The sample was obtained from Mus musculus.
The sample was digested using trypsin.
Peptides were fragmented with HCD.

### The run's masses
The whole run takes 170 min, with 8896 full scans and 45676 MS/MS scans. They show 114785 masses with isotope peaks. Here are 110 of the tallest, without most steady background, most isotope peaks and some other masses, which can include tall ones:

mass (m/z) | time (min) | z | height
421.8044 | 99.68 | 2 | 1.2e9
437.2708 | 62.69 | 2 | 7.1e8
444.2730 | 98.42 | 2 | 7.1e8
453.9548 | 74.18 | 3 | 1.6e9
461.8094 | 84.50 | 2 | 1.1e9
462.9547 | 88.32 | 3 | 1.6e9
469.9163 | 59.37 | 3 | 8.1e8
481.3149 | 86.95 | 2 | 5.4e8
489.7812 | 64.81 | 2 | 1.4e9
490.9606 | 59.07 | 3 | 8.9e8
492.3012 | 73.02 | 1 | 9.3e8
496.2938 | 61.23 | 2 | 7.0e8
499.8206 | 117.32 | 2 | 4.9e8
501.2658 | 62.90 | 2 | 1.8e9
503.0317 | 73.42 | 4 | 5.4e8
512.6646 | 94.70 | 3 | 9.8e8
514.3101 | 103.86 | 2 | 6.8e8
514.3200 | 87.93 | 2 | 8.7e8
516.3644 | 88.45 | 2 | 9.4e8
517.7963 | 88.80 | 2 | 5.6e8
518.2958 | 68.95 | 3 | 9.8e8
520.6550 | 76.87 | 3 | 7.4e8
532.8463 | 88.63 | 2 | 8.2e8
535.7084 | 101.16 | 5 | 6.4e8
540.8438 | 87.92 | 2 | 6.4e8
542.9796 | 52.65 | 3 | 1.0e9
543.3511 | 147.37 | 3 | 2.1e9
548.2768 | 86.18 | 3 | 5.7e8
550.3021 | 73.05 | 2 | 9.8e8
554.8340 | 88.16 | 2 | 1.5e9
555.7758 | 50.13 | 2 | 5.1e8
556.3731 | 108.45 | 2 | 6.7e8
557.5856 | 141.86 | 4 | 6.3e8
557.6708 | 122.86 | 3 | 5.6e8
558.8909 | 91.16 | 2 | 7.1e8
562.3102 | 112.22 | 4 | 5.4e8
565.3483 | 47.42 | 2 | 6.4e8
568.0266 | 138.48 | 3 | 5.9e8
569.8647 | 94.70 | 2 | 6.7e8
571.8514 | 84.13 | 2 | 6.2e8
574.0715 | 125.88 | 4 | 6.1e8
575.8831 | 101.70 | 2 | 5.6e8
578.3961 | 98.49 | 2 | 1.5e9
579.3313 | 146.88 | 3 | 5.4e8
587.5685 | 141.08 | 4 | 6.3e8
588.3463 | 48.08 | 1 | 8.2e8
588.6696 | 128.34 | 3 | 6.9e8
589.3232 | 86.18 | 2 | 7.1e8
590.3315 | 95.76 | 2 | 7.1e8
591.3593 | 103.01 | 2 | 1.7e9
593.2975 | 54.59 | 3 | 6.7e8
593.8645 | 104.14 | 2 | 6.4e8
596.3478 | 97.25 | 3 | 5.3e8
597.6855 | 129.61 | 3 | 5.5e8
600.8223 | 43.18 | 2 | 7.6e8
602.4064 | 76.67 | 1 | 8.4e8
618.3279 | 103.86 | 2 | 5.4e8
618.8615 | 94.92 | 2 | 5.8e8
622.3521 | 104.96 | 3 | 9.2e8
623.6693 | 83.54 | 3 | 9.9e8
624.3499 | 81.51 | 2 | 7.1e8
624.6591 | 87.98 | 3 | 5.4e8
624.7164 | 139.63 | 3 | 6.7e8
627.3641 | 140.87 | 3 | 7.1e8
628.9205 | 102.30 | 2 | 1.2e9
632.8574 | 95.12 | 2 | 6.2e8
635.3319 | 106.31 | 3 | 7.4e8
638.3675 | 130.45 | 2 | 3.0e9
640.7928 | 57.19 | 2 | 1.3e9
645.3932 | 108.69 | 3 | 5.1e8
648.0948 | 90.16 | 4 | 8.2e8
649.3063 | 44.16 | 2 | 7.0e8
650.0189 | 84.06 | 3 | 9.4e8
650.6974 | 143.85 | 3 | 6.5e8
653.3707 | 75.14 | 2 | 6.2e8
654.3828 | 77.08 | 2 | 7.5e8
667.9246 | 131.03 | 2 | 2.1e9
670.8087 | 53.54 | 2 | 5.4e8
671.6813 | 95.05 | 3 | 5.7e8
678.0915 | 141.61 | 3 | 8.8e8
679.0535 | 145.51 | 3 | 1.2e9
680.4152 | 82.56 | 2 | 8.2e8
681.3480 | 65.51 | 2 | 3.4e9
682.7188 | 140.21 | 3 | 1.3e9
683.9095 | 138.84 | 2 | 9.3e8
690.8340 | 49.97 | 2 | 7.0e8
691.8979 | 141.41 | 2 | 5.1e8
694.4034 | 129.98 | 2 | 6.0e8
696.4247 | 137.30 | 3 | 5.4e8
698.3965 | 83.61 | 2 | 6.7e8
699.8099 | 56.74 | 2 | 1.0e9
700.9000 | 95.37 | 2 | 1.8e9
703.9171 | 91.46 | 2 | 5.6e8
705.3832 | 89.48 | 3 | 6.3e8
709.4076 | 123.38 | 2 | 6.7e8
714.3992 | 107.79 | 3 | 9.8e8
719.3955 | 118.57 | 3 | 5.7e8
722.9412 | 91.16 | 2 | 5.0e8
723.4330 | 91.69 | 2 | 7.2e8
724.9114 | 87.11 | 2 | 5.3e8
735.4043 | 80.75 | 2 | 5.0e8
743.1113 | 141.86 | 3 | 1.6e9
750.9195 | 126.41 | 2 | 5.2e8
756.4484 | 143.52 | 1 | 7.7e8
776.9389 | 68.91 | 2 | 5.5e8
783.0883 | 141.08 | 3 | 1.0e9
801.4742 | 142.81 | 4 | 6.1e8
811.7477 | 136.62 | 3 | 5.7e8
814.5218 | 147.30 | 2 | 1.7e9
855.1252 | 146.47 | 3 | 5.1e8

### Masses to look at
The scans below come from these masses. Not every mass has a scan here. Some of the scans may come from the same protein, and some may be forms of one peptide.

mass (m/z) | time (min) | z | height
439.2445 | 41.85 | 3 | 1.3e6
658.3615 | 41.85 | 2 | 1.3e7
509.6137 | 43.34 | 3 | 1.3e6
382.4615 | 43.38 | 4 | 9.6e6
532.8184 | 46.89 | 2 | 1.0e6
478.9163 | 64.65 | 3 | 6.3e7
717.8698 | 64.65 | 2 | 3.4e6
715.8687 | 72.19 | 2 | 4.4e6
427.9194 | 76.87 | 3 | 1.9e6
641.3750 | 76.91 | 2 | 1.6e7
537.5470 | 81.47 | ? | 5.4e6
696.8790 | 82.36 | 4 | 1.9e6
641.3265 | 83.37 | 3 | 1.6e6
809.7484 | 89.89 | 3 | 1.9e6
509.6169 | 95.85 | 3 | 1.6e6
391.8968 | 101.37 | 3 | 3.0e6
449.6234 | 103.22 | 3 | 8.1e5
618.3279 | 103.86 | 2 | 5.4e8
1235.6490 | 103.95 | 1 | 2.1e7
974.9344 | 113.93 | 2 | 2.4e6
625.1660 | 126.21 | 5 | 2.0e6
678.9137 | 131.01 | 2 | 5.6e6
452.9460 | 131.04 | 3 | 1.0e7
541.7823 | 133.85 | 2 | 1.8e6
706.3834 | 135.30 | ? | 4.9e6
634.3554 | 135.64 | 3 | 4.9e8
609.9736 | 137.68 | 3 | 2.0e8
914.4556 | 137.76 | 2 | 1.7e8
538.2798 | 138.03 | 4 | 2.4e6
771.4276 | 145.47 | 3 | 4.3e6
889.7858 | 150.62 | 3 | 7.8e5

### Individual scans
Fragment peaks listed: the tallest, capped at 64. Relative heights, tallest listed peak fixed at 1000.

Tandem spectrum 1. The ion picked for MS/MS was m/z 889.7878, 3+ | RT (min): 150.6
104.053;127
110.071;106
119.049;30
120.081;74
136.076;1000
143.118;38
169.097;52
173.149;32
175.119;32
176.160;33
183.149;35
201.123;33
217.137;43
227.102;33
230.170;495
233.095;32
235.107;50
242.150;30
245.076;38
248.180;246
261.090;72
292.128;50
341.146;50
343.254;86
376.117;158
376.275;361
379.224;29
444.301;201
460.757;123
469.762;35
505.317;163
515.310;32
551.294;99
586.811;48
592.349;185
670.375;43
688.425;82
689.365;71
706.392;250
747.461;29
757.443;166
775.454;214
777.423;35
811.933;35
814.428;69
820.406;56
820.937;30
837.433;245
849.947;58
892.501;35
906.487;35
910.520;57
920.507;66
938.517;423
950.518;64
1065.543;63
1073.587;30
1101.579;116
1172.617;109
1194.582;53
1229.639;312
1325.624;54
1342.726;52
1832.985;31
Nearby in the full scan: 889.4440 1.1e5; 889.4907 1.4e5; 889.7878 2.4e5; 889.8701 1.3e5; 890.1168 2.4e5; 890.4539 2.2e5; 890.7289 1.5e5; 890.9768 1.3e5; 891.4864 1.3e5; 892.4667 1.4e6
What it could be: {"[TMT6plex]-ITPFSYYAGIMEDIMNSEK[TMT6plex]": "99%"}
Protein: Protein FAM91A1 (Fam91a1, Q3UVG3)
Peak identities:
104.053 → M immonium
120.081 → F immonium
136.076 → Y immonium
230.170 → tag ion
233.095 → internal ME-CO
235.107 → internal FS
242.150 → internal AGI
245.076 → internal ED
261.090 → internal ME
292.128 → internal YAG
343.254 → b1
376.117 → internal MED
376.275 → y1
444.301 → b2
505.317 → y2
592.349 → y3
688.425 → b4
689.365 → y4-NH3
706.392 → y4
747.461 → a5
757.443 → b5-H2O
775.454 → b5
820.406 → y5-NH3
837.433 → y5
910.520 → a6
920.507 → b6-H2O
938.517 → b6
950.518 → y6
1065.543 → y7
1073.587 → a7
1101.579 → b7
1172.617 → b8
1194.582 → y8
1229.639 → b9
1325.624 → y9
1342.726 → b10

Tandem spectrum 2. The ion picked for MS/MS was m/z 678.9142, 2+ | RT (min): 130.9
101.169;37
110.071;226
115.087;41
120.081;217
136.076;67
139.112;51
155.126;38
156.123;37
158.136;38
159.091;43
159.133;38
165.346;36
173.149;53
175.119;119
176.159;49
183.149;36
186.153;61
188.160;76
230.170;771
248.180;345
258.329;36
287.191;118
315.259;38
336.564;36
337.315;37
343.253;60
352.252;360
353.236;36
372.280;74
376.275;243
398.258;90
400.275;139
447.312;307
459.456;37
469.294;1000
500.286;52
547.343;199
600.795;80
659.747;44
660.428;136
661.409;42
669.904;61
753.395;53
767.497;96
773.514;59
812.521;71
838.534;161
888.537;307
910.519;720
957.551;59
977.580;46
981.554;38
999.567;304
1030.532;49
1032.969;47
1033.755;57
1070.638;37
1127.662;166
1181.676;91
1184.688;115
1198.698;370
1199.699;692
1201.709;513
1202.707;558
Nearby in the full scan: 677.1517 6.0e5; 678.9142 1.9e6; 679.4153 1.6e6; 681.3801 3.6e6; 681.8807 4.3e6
What it could be: {"[TMT6plex]-GLFIIDAK[TMT6plex], carrying a sodium ion in place of a proton (+21.982 Da) at an undetermined site": "90%"}
Protein: Peroxiredoxin-2 (Prdx2, Q61171)
Peak identities:
120.081 → F immonium
230.170 → tag ion
287.191 → b1
372.280 → a2
376.275 → y1
400.275 → b2
447.312 → y2
547.343 → b3
660.428 → b4
669.904 → p-H2O++
773.514 → b5
910.519 → b6
957.551 → y6
981.554 → b7
1070.638 → y7

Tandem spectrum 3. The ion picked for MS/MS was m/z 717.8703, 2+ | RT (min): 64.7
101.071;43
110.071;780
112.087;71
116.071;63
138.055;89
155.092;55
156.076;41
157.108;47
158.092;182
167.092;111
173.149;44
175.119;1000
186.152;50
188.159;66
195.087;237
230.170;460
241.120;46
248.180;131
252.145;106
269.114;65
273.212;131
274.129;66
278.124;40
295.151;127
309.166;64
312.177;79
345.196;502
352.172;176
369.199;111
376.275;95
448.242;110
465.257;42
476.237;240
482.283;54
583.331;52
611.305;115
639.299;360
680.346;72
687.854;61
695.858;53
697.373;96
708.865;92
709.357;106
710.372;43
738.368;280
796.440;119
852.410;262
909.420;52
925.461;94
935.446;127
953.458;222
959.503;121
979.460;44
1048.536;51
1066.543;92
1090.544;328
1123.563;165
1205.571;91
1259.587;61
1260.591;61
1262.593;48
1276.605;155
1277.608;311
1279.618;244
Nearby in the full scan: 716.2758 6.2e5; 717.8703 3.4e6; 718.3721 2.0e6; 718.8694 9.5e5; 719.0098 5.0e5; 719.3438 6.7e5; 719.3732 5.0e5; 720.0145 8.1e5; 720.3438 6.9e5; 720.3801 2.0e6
What it could be: {"[TMT6plex]-DMYVNTIGHR": "99%"}
Protein: Enoyl-CoA delta isomerase 1, mitochondrial (Eci1, P42125)
Peak identities:
110.071 → H immonium
112.087 → R-NH3 immonium
157.108 → y1-H2O
158.092 → y1-NH3
167.092 → internal GH-CO
175.119 → y1
195.087 → internal GH
230.170 → tag ion
295.151 → y2-NH3
312.177 → y2
345.196 → b1
352.172 → y3-NH3
369.199 → y3
448.242 → a2
465.257 → y4-NH3
476.237 → b2
482.283 → y4
583.331 → y5
611.305 → a3
639.299 → b3
680.346 → y6-NH3
697.373 → y6
708.865 → p-H2O++
709.357 → p-NH3++
710.372 → a4
738.368 → b4
796.440 → y7
852.410 → b5
925.461 → a6
935.446 → b6-H2O
953.458 → b6
959.503 → y8
1048.536 → b7-H2O
1066.543 → b7
1090.544 → y9
1123.563 → b8

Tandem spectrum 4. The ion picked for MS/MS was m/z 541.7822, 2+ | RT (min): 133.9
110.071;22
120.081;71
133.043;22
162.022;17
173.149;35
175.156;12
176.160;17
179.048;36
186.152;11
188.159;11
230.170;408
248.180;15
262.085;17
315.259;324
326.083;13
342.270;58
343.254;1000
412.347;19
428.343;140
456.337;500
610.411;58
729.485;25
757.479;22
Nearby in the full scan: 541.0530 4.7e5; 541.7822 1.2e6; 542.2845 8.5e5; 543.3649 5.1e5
What it could be: {"[TMT6plex]-IIPGFM[Oxidation]C[Carbamidomethyl]": "99%"}
Protein: Peptidyl-prolyl cis-trans isomerase A (Ppia, P17742)
Peak identities:
120.081 → F immonium
133.043 → C(cam) immonium
179.048 → y1
230.170 → tag ion
262.085 → y2-CH4SO
315.259 → a1
326.083 → y2
343.254 → b1
428.343 → a2
456.337 → b2
610.411 → b4
729.485 → a5
757.479 → b5

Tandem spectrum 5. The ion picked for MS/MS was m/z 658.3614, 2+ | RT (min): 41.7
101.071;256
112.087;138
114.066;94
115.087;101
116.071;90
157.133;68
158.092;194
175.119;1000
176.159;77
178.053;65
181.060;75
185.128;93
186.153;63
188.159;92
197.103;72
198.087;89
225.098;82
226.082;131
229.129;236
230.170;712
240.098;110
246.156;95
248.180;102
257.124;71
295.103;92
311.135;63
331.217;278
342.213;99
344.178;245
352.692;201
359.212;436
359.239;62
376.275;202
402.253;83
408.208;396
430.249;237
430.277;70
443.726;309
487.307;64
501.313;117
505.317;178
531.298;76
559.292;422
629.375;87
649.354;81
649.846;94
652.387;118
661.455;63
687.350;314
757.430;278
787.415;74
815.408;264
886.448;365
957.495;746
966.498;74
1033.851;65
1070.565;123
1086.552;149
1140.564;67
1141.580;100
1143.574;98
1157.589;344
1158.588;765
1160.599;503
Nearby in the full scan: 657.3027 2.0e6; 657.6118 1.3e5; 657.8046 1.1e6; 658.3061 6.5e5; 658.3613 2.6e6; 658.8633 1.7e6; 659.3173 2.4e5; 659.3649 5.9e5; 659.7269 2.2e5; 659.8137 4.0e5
What it could be: {"[TMT6plex]-EAEQQAALAR": "99%"}
Protein: Smoothelin (Smtn, Q921U8)
Peak identities:
101.071 → Q immonium
112.087 → R-NH3 immonium
157.133 → internal AL-CO
158.092 → y1-NH3
175.119 → y1
185.128 → internal AL
229.129 → y2-NH3
230.170 → tag ion
246.156 → y2
257.124 → internal QQ
331.217 → a1
342.213 → y3-NH3
359.212 → b1
359.239 → y3
402.253 → a2
430.249 → b2
430.277 → y4
501.313 → y5
531.298 → a3
559.292 → b3
629.375 → y6
649.354 → p-H2O++
649.846 → p-NH3++
687.350 → b4
757.430 → y7
787.415 → a5
815.408 → b5
886.448 → b6
1070.565 → b8

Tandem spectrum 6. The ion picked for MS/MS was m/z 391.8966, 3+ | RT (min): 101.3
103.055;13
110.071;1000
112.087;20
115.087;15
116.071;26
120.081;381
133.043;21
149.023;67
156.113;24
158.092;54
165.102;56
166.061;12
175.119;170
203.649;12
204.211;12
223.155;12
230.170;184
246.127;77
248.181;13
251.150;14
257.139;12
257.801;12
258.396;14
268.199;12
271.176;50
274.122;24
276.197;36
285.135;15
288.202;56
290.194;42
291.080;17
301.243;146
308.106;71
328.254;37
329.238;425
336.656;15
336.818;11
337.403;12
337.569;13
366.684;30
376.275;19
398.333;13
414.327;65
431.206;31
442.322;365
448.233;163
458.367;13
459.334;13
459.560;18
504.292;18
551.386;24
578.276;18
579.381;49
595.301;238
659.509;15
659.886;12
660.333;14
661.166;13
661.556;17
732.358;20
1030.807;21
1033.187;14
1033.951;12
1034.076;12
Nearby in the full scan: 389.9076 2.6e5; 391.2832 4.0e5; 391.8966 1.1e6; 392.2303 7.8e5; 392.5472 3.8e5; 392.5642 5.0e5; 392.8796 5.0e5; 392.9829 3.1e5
What it could be: {"[TMT6plex]-VLHFC[Carbamidomethyl]LR": "99%"}
Protein: Myotubularin-related protein 12 (Mtmr12, Q80TA6)
Peak identities:
110.071 → H immonium
112.087 → R-NH3 immonium
120.081 → F immonium
133.043 → C(cam) immonium
158.092 → y1-NH3
175.119 → y1
223.155 → internal LH-CO
230.170 → tag ion
246.127 → internal C[Carbamidomethyl]L-CO
251.150 → internal LH
257.139 → internal HF-CO
271.176 → y2-NH3
274.122 → internal C[Carbamidomethyl]L
285.135 → internal HF
288.202 → y2
290.194 → b3++
301.243 → a1
308.106 → internal FC[Carbamidomethyl]
329.238 → b1
366.684 → y5++
414.327 → a2
431.206 → y3-NH3
442.322 → b2
448.233 → y3
551.386 → a3
578.276 → y4-NH3
579.381 → b3
595.301 → y4
732.358 → y5

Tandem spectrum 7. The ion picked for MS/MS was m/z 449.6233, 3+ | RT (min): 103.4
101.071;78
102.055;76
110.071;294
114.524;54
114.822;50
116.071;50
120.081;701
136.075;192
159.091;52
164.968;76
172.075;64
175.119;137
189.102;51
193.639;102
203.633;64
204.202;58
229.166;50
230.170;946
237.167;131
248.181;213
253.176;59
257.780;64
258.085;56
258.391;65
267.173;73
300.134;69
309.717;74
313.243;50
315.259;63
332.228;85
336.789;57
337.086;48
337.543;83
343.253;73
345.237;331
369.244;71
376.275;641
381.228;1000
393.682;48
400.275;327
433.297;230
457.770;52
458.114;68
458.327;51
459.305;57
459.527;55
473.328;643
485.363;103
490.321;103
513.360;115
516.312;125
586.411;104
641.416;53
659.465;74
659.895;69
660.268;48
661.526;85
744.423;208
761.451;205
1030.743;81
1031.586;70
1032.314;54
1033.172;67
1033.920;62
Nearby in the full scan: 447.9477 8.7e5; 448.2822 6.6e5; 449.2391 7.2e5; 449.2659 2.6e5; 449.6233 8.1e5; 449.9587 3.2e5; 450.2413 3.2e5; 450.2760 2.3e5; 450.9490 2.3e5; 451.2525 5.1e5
What it could be: {"[TMT6plex]-RIFDLPK[TMT6plex]": "90%"}
Protein: Interphotoreceptor matrix proteoglycan 1 (Impg1, Q8R1W8)
Peak identities:
120.081 → F immonium
193.639 → b1++
230.170 → tag ion
237.167 → y2++
376.275 → y1
381.228 → b4++
473.328 → y2
586.411 → y3
744.423 → b4-NH3
761.451 → b4

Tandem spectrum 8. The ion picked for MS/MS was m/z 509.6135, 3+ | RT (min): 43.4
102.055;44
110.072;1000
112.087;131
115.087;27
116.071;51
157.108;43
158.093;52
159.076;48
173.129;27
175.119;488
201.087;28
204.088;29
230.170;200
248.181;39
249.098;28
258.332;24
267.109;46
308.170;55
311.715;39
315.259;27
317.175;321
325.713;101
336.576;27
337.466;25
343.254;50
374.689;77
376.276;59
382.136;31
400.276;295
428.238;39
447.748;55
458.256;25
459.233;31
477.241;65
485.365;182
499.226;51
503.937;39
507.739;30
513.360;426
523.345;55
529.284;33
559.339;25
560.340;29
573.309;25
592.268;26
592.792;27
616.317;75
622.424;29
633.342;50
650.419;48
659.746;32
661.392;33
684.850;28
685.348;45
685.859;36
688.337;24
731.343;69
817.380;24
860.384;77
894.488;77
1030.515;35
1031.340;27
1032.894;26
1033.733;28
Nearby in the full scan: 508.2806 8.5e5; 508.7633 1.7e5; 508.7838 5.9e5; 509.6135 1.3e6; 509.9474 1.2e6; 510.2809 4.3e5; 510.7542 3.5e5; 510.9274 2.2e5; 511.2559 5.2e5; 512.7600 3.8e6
What it could be: {"[TMT6plex]-LGIHEDSTNRR": "99%"}
Protein: Heat shock protein HSP 90-beta (Hsp90ab1, P11499)
Peak identities:
102.055 → E immonium
110.072 → H immonium
112.087 → R-NH3 immonium
157.108 → y1-H2O
158.093 → y1-NH3
175.119 → y1
230.170 → tag ion
249.098 → internal HE-H2O
267.109 → internal HE
308.170 → y5-H2O++
315.259 → a1
317.175 → y5++
325.713 → b4++
343.254 → b1
374.689 → y6++
382.136 → internal HED
400.276 → b2
428.238 → y3-NH3
447.748 → b6++
459.233 → internal STNR
485.365 → a3
499.226 → y8-NH3++
503.937 → p-NH3+++
507.739 → y8++
513.360 → b3
529.284 → y4-NH3
592.792 → y10++
616.317 → y5-NH3
622.424 → a4
633.342 → y5
650.419 → b4
731.343 → y6-NH3
860.384 → y7-NH3
894.488 → b6

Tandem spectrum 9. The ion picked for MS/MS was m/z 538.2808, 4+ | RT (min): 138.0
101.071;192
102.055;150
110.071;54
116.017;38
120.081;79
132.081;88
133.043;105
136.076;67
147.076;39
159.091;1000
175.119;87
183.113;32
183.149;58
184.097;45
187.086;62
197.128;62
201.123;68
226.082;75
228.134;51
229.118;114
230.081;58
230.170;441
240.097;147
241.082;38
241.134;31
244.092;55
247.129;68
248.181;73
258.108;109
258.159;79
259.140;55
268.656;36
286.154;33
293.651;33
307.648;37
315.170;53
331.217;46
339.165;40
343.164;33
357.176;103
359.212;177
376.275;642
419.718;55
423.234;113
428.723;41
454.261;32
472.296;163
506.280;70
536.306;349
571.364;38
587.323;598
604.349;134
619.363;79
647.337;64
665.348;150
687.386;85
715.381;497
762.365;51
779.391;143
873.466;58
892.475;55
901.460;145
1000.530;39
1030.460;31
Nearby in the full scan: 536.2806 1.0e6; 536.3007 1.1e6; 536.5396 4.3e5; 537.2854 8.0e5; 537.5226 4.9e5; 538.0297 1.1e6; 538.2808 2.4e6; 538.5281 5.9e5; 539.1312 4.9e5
What it could be: {"[TMT6plex]-ELDQWVEQLNEC[Carbamidomethyl]K[TMT6plex] with an M+1 precursor": "99%"}
Protein: Serine/threonine-protein phosphatase 2A catalytic subunit beta isoform (Ppp2cb, P62715)
Peak identities:
101.071 → Q immonium
102.055 → E immonium
133.043 → C(cam) immonium
159.091 → W immonium
201.123 → internal LD-CO
228.134 → internal LN
229.118 → internal LD
230.170 → tag ion
240.097 → internal EQ-H2O
244.092 → internal DQ
258.108 → internal EQ
258.159 → internal WV-CO
268.656 → y2++
286.154 → internal WV
331.217 → a1
357.176 → internal LDQ
359.212 → b1
376.275 → y1
472.296 → b2
536.306 → y2
587.323 → b3
647.337 → y3-H2O
665.348 → y3
687.386 → a4
715.381 → b4
762.365 → y4-NH3
779.391 → y4
873.466 → a5
892.475 → y5
901.460 → b5
1000.530 → b6

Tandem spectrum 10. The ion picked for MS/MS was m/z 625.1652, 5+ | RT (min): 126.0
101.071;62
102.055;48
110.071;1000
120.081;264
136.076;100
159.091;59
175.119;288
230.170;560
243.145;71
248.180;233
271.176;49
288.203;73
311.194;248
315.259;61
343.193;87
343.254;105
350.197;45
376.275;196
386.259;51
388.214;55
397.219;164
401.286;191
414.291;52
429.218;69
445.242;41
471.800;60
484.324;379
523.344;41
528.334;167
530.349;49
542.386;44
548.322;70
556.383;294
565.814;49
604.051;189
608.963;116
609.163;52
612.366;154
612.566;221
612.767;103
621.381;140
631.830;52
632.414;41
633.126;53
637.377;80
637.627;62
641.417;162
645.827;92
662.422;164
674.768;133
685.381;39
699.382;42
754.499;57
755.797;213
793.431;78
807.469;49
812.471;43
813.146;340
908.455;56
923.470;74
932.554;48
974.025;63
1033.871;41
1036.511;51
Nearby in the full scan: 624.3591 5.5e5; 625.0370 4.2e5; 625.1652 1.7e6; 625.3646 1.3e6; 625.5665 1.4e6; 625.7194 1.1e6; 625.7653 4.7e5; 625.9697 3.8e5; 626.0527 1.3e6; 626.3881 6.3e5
What it could be: {"[TMT6plex]-IANLLK[TMT6plex]PDK[TMT6plex]EIVQDGDHM[Oxidation]IIR": "99%"}
Protein: Retinol-binding protein 1 (Rbp1, Q00915)
Peak identities:
101.071 → Q immonium
102.055 → E immonium
110.071 → H immonium
175.119 → y1
230.170 → tag ion
271.176 → y2-NH3
288.203 → y2
311.194 → y5-CH4SO++
315.259 → a1
343.193 → y5++
343.254 → b1
397.219 → y7-CH4SO++
401.286 → y3
414.291 → b2
429.218 → y7++
484.324 → y4-CH4SO
528.334 → b3
548.322 → y4
556.383 → b6++
604.051 → b10+++
612.366 → p-CH4SO^5
612.566 → p-CH4SO^5 13C
612.767 → p-CH4SO^5 13C2
621.381 → y5-CH4SO
641.417 → b4
662.422 → b8++
674.768 → b12+++
685.381 → y5
699.382 → internal PDK[TMT6plex]E
754.499 → b5
755.797 → b14+++
793.431 → y7-CH4SO
812.471 → internal PDK[TMT6plex]EI
813.146 → b16+++
908.455 → y8-CH4SO
1036.511 → y9-CH4SO

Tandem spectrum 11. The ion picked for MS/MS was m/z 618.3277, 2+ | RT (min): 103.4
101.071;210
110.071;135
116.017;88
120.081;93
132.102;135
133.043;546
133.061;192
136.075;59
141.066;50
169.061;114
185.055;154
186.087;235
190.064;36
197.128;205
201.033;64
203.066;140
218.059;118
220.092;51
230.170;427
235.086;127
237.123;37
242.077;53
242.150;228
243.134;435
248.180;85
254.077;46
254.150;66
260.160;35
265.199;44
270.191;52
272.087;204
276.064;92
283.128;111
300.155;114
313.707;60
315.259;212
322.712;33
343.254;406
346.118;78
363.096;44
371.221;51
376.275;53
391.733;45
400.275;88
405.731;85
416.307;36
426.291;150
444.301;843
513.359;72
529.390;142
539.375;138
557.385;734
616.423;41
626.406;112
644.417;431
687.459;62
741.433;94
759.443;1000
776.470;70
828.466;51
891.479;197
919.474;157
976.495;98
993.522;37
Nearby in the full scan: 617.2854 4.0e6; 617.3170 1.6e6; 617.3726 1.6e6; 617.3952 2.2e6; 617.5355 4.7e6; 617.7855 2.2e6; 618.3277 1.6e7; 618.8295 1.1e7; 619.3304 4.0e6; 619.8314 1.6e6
What it could be: {"[TMT6plex]-ITISDC[Carbamidomethyl]GQL": "99%"}
Protein: Peptidyl-prolyl cis-trans isomerase A (Ppia, P17742)
Peak identities:
101.071 → Q immonium
132.102 → y1
133.043 → C(cam) immonium
185.055 → internal SD-H2O
186.087 → internal GQ
190.064 → internal C[Carbamidomethyl]G-CO
203.066 → internal SD
218.059 → internal C[Carbamidomethyl]G
230.170 → tag ion
242.150 → y2-H2O
243.134 → y2-NH3
260.160 → y2
276.064 → internal DC[Carbamidomethyl]
300.155 → y3-NH3
315.259 → a1
343.254 → b1
346.118 → internal C[Carbamidomethyl]GQ
363.096 → internal SDC[Carbamidomethyl]
416.307 → a2
426.291 → b2-H2O
444.301 → b2
529.390 → a3
539.375 → b3-H2O
557.385 → b3
616.423 → a4
626.406 → b4-H2O
644.417 → b4
741.433 → b5-H2O
759.443 → b5
891.479 → a6
919.474 → b6
976.495 → b7

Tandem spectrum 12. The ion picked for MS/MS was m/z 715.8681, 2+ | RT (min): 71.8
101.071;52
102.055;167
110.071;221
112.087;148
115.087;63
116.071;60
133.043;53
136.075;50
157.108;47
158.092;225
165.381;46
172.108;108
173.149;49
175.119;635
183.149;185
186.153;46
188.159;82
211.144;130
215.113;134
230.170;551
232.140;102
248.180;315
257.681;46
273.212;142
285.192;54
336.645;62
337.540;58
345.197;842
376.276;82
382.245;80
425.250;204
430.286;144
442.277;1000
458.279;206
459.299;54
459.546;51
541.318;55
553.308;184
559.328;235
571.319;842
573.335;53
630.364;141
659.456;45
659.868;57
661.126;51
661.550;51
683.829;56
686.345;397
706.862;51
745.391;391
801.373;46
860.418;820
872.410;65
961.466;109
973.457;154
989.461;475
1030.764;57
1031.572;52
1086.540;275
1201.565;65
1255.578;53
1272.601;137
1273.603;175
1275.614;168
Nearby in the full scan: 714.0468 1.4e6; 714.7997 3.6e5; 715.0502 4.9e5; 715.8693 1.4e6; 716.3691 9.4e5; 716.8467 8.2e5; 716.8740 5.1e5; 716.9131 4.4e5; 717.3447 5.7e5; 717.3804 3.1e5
What it could be: {"[TMT6plex]-DITADDEPLGR": "99%"}
Protein: Peptidyl-prolyl cis-trans isomerase A (Ppia, P17742)
Peak identities:
102.055 → E immonium
112.087 → R-NH3 immonium
157.108 → y1-H2O
158.092 → y1-NH3
175.119 → y1
183.149 → internal PL-CO
211.144 → internal PL
215.113 → y2-NH3
230.170 → tag ion
232.140 → y2
345.197 → b1
425.250 → y4-NH3
430.286 → a2
442.277 → y4
458.279 → b2
541.318 → b3-H2O
553.308 → y5-H2O
559.328 → b3
571.319 → y5
630.364 → b4
686.345 → y6
706.862 → p-H2O++
745.391 → b5
801.373 → y7
860.418 → b6
872.410 → y8
961.466 → a7
973.457 → y9
989.461 → b7
1086.540 → y10

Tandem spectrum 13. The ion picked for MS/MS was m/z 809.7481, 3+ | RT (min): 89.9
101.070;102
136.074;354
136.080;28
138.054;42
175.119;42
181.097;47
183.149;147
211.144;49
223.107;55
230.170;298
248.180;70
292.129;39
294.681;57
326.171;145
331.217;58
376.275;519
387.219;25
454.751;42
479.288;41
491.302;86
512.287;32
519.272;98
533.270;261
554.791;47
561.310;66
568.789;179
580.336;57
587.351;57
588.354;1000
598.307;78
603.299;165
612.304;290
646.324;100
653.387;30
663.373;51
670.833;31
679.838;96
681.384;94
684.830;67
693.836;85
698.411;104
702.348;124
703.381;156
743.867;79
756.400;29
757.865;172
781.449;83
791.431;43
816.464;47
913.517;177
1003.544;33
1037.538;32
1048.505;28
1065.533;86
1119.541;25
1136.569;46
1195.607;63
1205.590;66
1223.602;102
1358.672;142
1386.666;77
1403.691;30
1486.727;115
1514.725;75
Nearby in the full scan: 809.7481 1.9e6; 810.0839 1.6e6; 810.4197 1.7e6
What it could be: {"[TMT6plex]-RINC[Carbamidomethyl]YEASYQPLDPDK[TMT6plex]": "99%"}
Protein: 6-phosphofructo-2-kinase/fructose-2, 6-biphosphatase 3 splice variant 2 (Pfkfb3, A7UAK5)
Peak identities:
101.070 → Q immonium
136.074 → Y immonium
183.149 → internal PL-CO
211.144 → internal PL
230.170 → tag ion
292.129 → internal YQ
294.681 → y3++
326.171 → internal PLD
376.275 → y1
387.219 → b4++
491.302 → y2
512.287 → y7-H2O++
533.270 → b6++
568.789 → b7++
588.354 → y3
603.299 → b8-H2O++
612.304 → b8++
684.830 → b9-H2O++
693.836 → b9++
703.381 → y4
756.400 → b4-NH3
757.865 → b10++
816.464 → y5
913.517 → y6
1037.538 → a6
1048.505 → b6-NH3
1065.533 → b6
1119.541 → b7-NH3
1136.569 → b7
1195.607 → a8
1205.590 → b8-H2O
1223.602 → b8
1358.672 → a9
1386.666 → b9
1486.727 → a10
1514.725 → b10

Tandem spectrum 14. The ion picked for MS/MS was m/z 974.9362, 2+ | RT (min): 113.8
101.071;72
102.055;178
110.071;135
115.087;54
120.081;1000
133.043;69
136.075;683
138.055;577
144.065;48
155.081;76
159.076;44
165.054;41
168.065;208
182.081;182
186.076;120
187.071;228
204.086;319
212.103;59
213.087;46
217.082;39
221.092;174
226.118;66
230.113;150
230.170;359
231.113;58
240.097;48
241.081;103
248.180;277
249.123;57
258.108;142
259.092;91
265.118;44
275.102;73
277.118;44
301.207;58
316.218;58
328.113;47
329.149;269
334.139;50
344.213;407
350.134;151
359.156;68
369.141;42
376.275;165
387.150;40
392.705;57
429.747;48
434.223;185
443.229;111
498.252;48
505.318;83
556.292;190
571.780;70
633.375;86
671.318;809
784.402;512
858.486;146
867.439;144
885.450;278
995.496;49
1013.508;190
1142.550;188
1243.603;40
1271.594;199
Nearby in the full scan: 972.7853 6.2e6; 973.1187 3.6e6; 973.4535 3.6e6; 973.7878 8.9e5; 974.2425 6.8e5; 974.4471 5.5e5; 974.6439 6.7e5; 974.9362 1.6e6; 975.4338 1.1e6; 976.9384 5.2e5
What it could be: {"[TMT6plex]-NPDDITQEEYGEFY": "99%"}
Protein: Heat shock protein HSP 90-beta (Hsp90ab1, P11499)
Peak identities:
101.071 → Q immonium
102.055 → E immonium
120.081 → F immonium
136.075 → Y immonium
159.076 → internal GE-CO
182.081 → y1
187.071 → internal GE
212.103 → internal TQ-H2O
213.087 → internal PD
221.092 → internal YG
230.113 → internal TQ
230.170 → tag ion
240.097 → internal QE-H2O
241.081 → internal EE-H2O
249.123 → internal EF-CO
258.108 → internal QE
259.092 → internal EE
277.118 → internal EF
316.218 → a1
328.113 → internal PDD
329.149 → y2
334.139 → internal GEF
344.213 → b1
350.134 → internal EYG
359.156 → internal TQE
369.141 → internal QEE-H2O
387.150 → internal QEE
556.292 → b3
671.318 → b4
784.402 → b5
867.439 → b6-H2O
885.450 → b6
995.496 → b7-H2O
1013.508 → b7
1142.550 → b8
1243.603 → a9
1271.594 → b9

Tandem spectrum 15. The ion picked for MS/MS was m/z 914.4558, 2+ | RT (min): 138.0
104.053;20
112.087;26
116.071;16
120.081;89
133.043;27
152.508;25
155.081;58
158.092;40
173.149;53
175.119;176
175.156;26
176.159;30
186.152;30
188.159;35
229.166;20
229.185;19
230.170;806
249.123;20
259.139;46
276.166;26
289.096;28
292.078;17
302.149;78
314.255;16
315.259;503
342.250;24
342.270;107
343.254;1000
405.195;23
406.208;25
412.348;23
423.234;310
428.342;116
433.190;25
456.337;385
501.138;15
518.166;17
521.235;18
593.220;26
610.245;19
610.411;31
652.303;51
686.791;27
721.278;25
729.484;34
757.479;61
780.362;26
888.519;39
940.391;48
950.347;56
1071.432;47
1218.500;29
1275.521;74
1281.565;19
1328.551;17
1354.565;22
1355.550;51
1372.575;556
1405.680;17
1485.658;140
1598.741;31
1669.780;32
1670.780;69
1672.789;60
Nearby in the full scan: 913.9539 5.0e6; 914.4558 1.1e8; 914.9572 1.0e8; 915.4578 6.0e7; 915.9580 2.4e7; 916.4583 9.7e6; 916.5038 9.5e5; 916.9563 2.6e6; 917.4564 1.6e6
Against scan 4, the neutral mass is about 745.35 Da heavier. The peaks in common include that scan's b1, b2, b4 and b5. Moved by the same mass: scan 4's y2 to 1071.432 (y9 here).
What it could be: {"[TMT6plex]-IIPGFMC[Carbamidomethyl]QGGDFTR": "99%"}
Protein: Peptidyl-prolyl cis-trans isomerase A (Ppia, P17742)
Peak identities:
104.053 → M immonium
112.087 → R-NH3 immonium
120.081 → F immonium
133.043 → C(cam) immonium
155.081 → internal PG
158.092 → y1-NH3
175.119 → y1
230.170 → tag ion
249.123 → internal FT
259.139 → y2-NH3
276.166 → y2
289.096 → internal C[Carbamidomethyl]Q
292.078 → internal MC[Carbamidomethyl]
302.149 → internal PGF
315.259 → a1
343.254 → b1
406.208 → y3-NH3
423.234 → y3
428.342 → a2
433.190 → internal PGFM
456.337 → b2
521.235 → y4-NH3
593.220 → internal PGFMC[Carbamidomethyl]
610.411 → b4
652.303 → y6
686.791 → y12++
721.278 → internal PGFMC[Carbamidomethyl]Q
729.484 → a5
757.479 → b5
780.362 → y7
888.519 → b6
940.391 → y8
1071.432 → y9
1218.500 → y10
1275.521 → y11
1354.565 → y12-H2O
1355.550 → y12-NH3
1372.575 → y12
1405.680 → b11
1485.658 → y13

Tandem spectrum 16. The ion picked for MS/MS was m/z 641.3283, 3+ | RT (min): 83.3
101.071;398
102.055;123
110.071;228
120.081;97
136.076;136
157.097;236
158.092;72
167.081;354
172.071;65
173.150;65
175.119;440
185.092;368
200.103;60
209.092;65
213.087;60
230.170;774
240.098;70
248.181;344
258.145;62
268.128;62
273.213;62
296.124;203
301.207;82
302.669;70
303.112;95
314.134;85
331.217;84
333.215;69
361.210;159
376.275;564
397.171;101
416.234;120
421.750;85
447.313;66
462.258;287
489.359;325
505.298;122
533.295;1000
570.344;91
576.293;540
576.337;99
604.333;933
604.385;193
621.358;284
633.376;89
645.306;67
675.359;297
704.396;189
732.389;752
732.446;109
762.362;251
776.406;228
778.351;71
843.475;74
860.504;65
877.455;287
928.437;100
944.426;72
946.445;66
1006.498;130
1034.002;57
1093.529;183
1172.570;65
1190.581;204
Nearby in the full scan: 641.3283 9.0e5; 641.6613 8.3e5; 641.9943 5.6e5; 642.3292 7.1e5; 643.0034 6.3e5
What it could be: {"[TMT6plex]-MTAAQPSETTVGNMVR": "99%"}
Protein: Translation initiation factor eIF2B subunit beta (Eif2b2, Q99LD9)
Peak identities:
101.071 → Q immonium
102.055 → E immonium
157.097 → internal VG
158.092 → y1-NH3
167.081 → internal PS-H2O
172.071 → internal GN
175.119 → y1
185.092 → internal PS
200.103 → internal AQ
230.170 → tag ion
258.145 → internal TVG
296.124 → internal PSE-H2O
303.112 → internal GNM
314.134 → internal PSE
333.215 → a1
361.210 → b1
462.258 → b2
505.298 → a3
533.295 → b3
576.293 → y5
576.337 → a4
604.333 → b4
675.359 → y6
704.396 → a5
732.389 → b5
776.406 → y7
877.455 → y8
1006.498 → y9
1093.529 → y10
1172.570 → y11-H2O
1190.581 → y11

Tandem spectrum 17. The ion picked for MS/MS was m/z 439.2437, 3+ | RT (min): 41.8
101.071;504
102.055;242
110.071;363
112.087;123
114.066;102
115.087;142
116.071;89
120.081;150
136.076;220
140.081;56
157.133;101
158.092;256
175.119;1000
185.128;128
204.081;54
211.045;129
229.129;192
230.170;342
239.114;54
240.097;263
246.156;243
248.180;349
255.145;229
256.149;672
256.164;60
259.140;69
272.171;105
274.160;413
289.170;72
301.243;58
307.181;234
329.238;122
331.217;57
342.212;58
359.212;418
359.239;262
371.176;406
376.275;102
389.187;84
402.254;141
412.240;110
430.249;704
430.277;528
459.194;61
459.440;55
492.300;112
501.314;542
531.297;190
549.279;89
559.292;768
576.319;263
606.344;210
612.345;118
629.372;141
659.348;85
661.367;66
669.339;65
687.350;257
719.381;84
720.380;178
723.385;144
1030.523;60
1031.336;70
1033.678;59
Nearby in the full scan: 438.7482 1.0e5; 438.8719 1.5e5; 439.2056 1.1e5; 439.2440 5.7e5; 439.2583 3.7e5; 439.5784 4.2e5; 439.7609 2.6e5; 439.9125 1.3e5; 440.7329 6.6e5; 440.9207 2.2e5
Same neutral mass as scan 5, at another charge and at about the same time. The peaks in common include that scan's b3, b4, y1, y2, y3, y4, y5 and y6.
What it could be: {"[TMT6plex]-EAEQQAALAR": "99%"}
Protein: Smoothelin (Smtn, Q921U8)
Peak identities:
101.071 → Q immonium
102.055 → E immonium
112.087 → R-NH3 immonium
157.133 → internal AL-CO
158.092 → y1-NH3
175.119 → y1
185.128 → internal AL
229.129 → y2-NH3
230.170 → tag ion
246.156 → y2
256.164 → internal AAL
331.217 → a1
342.212 → y3-NH3
359.212 → b1
359.239 → y3
402.254 → a2
412.240 → b2-H2O
430.249 → b2
430.277 → y4
501.314 → y5
531.297 → a3
559.292 → b3
612.345 → y6-NH3
629.372 → y6
669.339 → b4-H2O
687.350 → b4

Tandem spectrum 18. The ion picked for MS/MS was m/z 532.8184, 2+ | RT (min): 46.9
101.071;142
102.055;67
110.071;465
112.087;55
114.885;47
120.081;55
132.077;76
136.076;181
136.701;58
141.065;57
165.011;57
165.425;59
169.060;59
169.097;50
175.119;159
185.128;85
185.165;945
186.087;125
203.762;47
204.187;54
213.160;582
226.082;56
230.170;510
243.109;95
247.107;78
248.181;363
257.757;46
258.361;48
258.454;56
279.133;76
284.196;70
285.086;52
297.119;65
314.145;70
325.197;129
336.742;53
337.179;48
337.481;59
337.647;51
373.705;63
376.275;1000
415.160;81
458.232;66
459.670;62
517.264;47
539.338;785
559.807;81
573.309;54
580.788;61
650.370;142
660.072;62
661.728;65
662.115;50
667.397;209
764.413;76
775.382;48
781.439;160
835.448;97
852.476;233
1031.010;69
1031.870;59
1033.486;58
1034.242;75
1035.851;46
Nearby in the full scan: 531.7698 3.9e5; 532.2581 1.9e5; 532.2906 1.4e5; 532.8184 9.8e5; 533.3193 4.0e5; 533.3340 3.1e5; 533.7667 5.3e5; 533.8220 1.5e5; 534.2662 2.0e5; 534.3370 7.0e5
What it could be: {"VLANQYK[TMT6plex]": "98%"}
Protein: Adenylosuccinate synthetase isozyme 2 (Adss2, P46664)
Peak identities:
101.071 → Q immonium
136.076 → Y immonium
185.128 → internal LA
185.165 → a2
186.087 → internal AN
213.160 → b2
230.170 → tag ion
243.109 → internal NQ
284.196 → b3
314.145 → internal ANQ
376.275 → y1
539.338 → y2
650.370 → y3-NH3
667.397 → y3
764.413 → y4-NH3
781.439 → y4
835.448 → y5-NH3
852.476 → y5

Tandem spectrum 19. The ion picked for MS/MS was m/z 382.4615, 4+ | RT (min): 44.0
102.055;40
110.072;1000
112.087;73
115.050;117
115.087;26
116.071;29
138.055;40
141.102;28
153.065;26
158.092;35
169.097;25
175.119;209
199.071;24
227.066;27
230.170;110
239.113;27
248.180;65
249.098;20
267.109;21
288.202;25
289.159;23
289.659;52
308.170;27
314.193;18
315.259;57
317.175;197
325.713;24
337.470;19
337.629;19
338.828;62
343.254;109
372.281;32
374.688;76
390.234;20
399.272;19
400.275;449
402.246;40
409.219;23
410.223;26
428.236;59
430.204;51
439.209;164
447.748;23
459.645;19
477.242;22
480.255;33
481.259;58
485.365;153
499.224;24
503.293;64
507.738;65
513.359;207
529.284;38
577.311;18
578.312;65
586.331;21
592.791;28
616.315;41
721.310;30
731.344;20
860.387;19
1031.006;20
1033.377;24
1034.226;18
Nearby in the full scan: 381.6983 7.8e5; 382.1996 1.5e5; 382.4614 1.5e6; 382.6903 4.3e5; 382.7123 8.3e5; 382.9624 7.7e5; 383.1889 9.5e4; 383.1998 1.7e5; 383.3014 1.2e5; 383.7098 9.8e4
The same neutral mass as scan 8, in a different charge state. Shared peaks include scan 8's b3, b4++, b6++, y1, y5++, y6++, y8++ and y10++.
What it could be: {"[TMT6plex]-LGIHEDSTNRR": "99%"}
Protein: Heat shock protein HSP 90-beta (Hsp90ab1, P11499)
Peak identities:
102.055 → E immonium
110.072 → H immonium
112.087 → R-NH3 immonium
158.092 → y1-NH3
175.119 → y1
230.170 → tag ion
239.113 → internal HE-CO
249.098 → internal HE-H2O
267.109 → internal HE
308.170 → y5-H2O++
314.193 → y2-NH3
315.259 → a1
317.175 → y5++
325.713 → b4++
338.828 → y8+++
343.254 → b1
372.281 → a2
374.688 → y6++
390.234 → b5++
400.275 → b2
428.236 → y3-NH3
430.204 → y7-H2O++
439.209 → y7++
447.748 → b6++
485.365 → a3
499.224 → y8-NH3++
507.738 → y8++
513.359 → b3
529.284 → y4-NH3
592.791 → y10++
616.315 → y5-NH3
731.344 → y6-NH3
860.387 → y7-NH3

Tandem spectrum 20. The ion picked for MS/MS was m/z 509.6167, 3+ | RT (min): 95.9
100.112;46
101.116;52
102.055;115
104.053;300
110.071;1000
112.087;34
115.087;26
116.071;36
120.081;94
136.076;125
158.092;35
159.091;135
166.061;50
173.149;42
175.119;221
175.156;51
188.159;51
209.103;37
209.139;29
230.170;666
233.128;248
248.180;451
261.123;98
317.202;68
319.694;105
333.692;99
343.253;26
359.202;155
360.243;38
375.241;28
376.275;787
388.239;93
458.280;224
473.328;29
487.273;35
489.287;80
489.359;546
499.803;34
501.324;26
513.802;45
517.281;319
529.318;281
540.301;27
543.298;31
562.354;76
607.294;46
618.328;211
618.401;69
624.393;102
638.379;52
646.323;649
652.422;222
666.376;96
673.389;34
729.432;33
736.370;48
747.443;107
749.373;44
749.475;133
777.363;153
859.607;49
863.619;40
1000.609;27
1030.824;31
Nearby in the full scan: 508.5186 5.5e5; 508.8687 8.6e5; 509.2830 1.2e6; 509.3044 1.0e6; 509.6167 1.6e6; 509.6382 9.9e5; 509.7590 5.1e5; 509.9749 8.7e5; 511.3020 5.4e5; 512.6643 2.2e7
What it could be: {"[TMT6plex]-SAEEMPYLK[TMT6plex] with an M+1 precursor": "99%"}
Protein: 6-phosphofructo-2-kinase/fructose-2, 6-biphosphatase 3 splice variant 2 (Pfkfb3, A7UAK5)
Peak identities:
102.055 → E immonium
104.053 → M immonium
136.076 → Y immonium
230.170 → tag ion
317.202 → b1
360.243 → a2
375.241 → y4++
376.275 → y1
388.239 → b2
489.287 → a3
489.359 → y2
517.281 → b3
618.328 → a4
646.323 → b4
652.422 → y3
749.373 → a5
749.475 → y4
777.363 → b5

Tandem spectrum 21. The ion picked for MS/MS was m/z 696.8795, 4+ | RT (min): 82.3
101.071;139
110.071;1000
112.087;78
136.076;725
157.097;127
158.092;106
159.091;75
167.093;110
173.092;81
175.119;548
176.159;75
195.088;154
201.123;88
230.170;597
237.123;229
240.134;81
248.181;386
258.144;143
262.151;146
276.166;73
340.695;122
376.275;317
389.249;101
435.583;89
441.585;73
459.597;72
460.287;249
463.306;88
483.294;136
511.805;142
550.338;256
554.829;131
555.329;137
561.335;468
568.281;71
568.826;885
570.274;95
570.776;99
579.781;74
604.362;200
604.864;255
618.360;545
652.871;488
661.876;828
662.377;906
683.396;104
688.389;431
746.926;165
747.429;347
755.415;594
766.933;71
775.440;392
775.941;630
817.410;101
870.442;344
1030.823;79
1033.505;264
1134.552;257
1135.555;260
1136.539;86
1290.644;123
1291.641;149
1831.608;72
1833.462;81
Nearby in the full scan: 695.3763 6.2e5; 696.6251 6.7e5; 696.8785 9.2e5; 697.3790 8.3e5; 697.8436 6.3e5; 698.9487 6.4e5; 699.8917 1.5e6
What it could be: not identified

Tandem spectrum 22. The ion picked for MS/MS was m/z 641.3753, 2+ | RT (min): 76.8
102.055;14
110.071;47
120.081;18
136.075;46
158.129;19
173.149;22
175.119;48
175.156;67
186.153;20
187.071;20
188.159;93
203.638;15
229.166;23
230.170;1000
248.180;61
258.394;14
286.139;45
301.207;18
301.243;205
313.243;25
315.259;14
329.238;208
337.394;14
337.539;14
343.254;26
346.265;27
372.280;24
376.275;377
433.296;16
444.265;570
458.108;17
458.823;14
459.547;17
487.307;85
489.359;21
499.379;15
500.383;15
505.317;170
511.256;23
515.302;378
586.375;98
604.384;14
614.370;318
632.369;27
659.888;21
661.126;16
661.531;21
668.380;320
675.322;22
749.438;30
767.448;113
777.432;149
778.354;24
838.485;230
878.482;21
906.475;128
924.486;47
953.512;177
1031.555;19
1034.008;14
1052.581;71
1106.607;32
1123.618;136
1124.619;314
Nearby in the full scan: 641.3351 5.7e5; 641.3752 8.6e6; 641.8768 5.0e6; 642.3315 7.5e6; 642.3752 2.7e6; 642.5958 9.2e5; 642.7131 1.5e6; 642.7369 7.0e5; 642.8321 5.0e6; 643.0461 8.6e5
What it could be: {"[TMT6plex]-VDAVYEK[TMT6plex]": "99%"}
Protein: Collagenase 3 (Mmp13, P33435)
Peak identities:
102.055 → E immonium
136.075 → Y immonium
187.071 → internal DA
230.170 → tag ion
286.139 → internal DAV
301.243 → a1
329.238 → b1
376.275 → y1
444.265 → b2
487.307 → a3
505.317 → y2
515.302 → b3
586.375 → a4
614.370 → b4
632.369 → p-H2O++
668.380 → y3
749.438 → y4-H2O
767.448 → y4
777.432 → b5
838.485 → y5
878.482 → a6
906.475 → b6
953.512 → y6

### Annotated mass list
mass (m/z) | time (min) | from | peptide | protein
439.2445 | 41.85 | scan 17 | [TMT6plex]-EAEQQAALAR | Smtn
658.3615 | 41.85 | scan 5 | [TMT6plex]-EAEQQAALAR | Smtn
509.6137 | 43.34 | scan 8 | [TMT6plex]-LGIHEDSTNRR | Hsp90ab1
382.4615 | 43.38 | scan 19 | [TMT6plex]-LGIHEDSTNRR | Hsp90ab1
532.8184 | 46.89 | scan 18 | VLANQYK[TMT6plex] | Adss2
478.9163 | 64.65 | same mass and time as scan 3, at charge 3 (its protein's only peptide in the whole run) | [TMT6plex]-DMYVNTIGHR | Eci1 (rests on one peptide)
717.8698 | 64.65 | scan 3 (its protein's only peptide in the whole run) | [TMT6plex]-DMYVNTIGHR | Eci1 (rests on one peptide)
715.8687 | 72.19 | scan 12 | [TMT6plex]-DITADDEPLGR | Ppia
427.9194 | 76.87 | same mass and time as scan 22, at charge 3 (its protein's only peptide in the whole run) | [TMT6plex]-VDAVYEK[TMT6plex] | Mmp13 (rests on one peptide)
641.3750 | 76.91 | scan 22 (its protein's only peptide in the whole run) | [TMT6plex]-VDAVYEK[TMT6plex] | Mmp13 (rests on one peptide)
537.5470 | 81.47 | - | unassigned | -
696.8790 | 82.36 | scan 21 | unassigned | -
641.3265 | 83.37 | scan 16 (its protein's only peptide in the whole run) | [TMT6plex]-MTAAQPSETTVGNMVR | Eif2b2 (rests on one peptide)
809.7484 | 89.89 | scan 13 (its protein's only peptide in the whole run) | [TMT6plex]-RINC[Carbamidomethyl]YEASYQPLDPDK[TMT6plex] | Pfkfb3 (rests on one peptide)
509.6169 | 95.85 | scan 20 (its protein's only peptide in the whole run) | [TMT6plex]-SAEEMPYLK[TMT6plex] with an M+1 precursor | Pfkfb3 (rests on one peptide)
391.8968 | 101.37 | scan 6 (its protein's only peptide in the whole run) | [TMT6plex]-VLHFC[Carbamidomethyl]LR | Mtmr12 (rests on one peptide)
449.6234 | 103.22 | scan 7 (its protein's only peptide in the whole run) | [TMT6plex]-RIFDLPK[TMT6plex] | Impg1 (rests on one peptide)
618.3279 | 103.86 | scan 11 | [TMT6plex]-ITISDC[Carbamidomethyl]GQL | Ppia
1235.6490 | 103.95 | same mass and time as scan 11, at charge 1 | [TMT6plex]-ITISDC[Carbamidomethyl]GQL | Ppia
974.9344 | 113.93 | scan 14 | [TMT6plex]-NPDDITQEEYGEFY | Hsp90ab1
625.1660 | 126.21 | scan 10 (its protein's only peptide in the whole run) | [TMT6plex]-IANLLK[TMT6plex]PDK[TMT6plex]EIVQDGDHM[Oxidation]IIR | Rbp1 (rests on one peptide)
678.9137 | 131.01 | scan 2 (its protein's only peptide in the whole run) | [TMT6plex]-GLFIIDAK[TMT6plex] + a sodium ion in place of a proton (+21.982 Da) (site open) | Prdx2 (rests on one peptide)
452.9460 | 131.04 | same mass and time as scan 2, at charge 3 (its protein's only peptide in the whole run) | [TMT6plex]-GLFIIDAK[TMT6plex] with a sodium ion in place of a proton (+21.982 Da); the site is not settled | Prdx2 (rests on one peptide)
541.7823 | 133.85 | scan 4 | [TMT6plex]-IIPGFM[Oxidation]C[Carbamidomethyl] | Ppia
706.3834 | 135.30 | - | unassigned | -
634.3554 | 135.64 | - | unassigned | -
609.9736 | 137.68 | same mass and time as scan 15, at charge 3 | [TMT6plex]-IIPGFMC[Carbamidomethyl]QGGDFTR | Ppia
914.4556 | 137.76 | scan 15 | [TMT6plex]-IIPGFMC[Carbamidomethyl]QGGDFTR | Ppia
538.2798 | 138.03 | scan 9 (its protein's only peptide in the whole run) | [TMT6plex]-ELDQWVEQLNEC[Carbamidomethyl]K[TMT6plex] with an M+1 precursor | Ppp2cb (rests on one peptide)
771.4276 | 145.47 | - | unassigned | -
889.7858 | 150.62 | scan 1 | [TMT6plex]-ITPFSYYAGIMEDIMNSEK[TMT6plex] | Fam91a1

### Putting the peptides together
- Scans 4, 11, 12 and 15: 4 peptides of Peptidyl-prolyl cis-trans isomerase A (Ppia, P17742). These scans cover residues 9-19, 56-69 and 156-164 of its 164 residues.
- Scans 8, 14 and 19: 2 peptides of Heat shock protein HSP 90-beta (Hsp90ab1, P11499). These scans cover residues 292-305 and 439-449 of its 724 residues.
- Scans 13 and 20: 2 peptides of 6-phosphofructo-2-kinase/fructose-2, 6-biphosphatase 3 splice variant 2 (Pfkfb3, A7UAK5). These scans cover residues 190-205 and 403-411 of its 555 residues.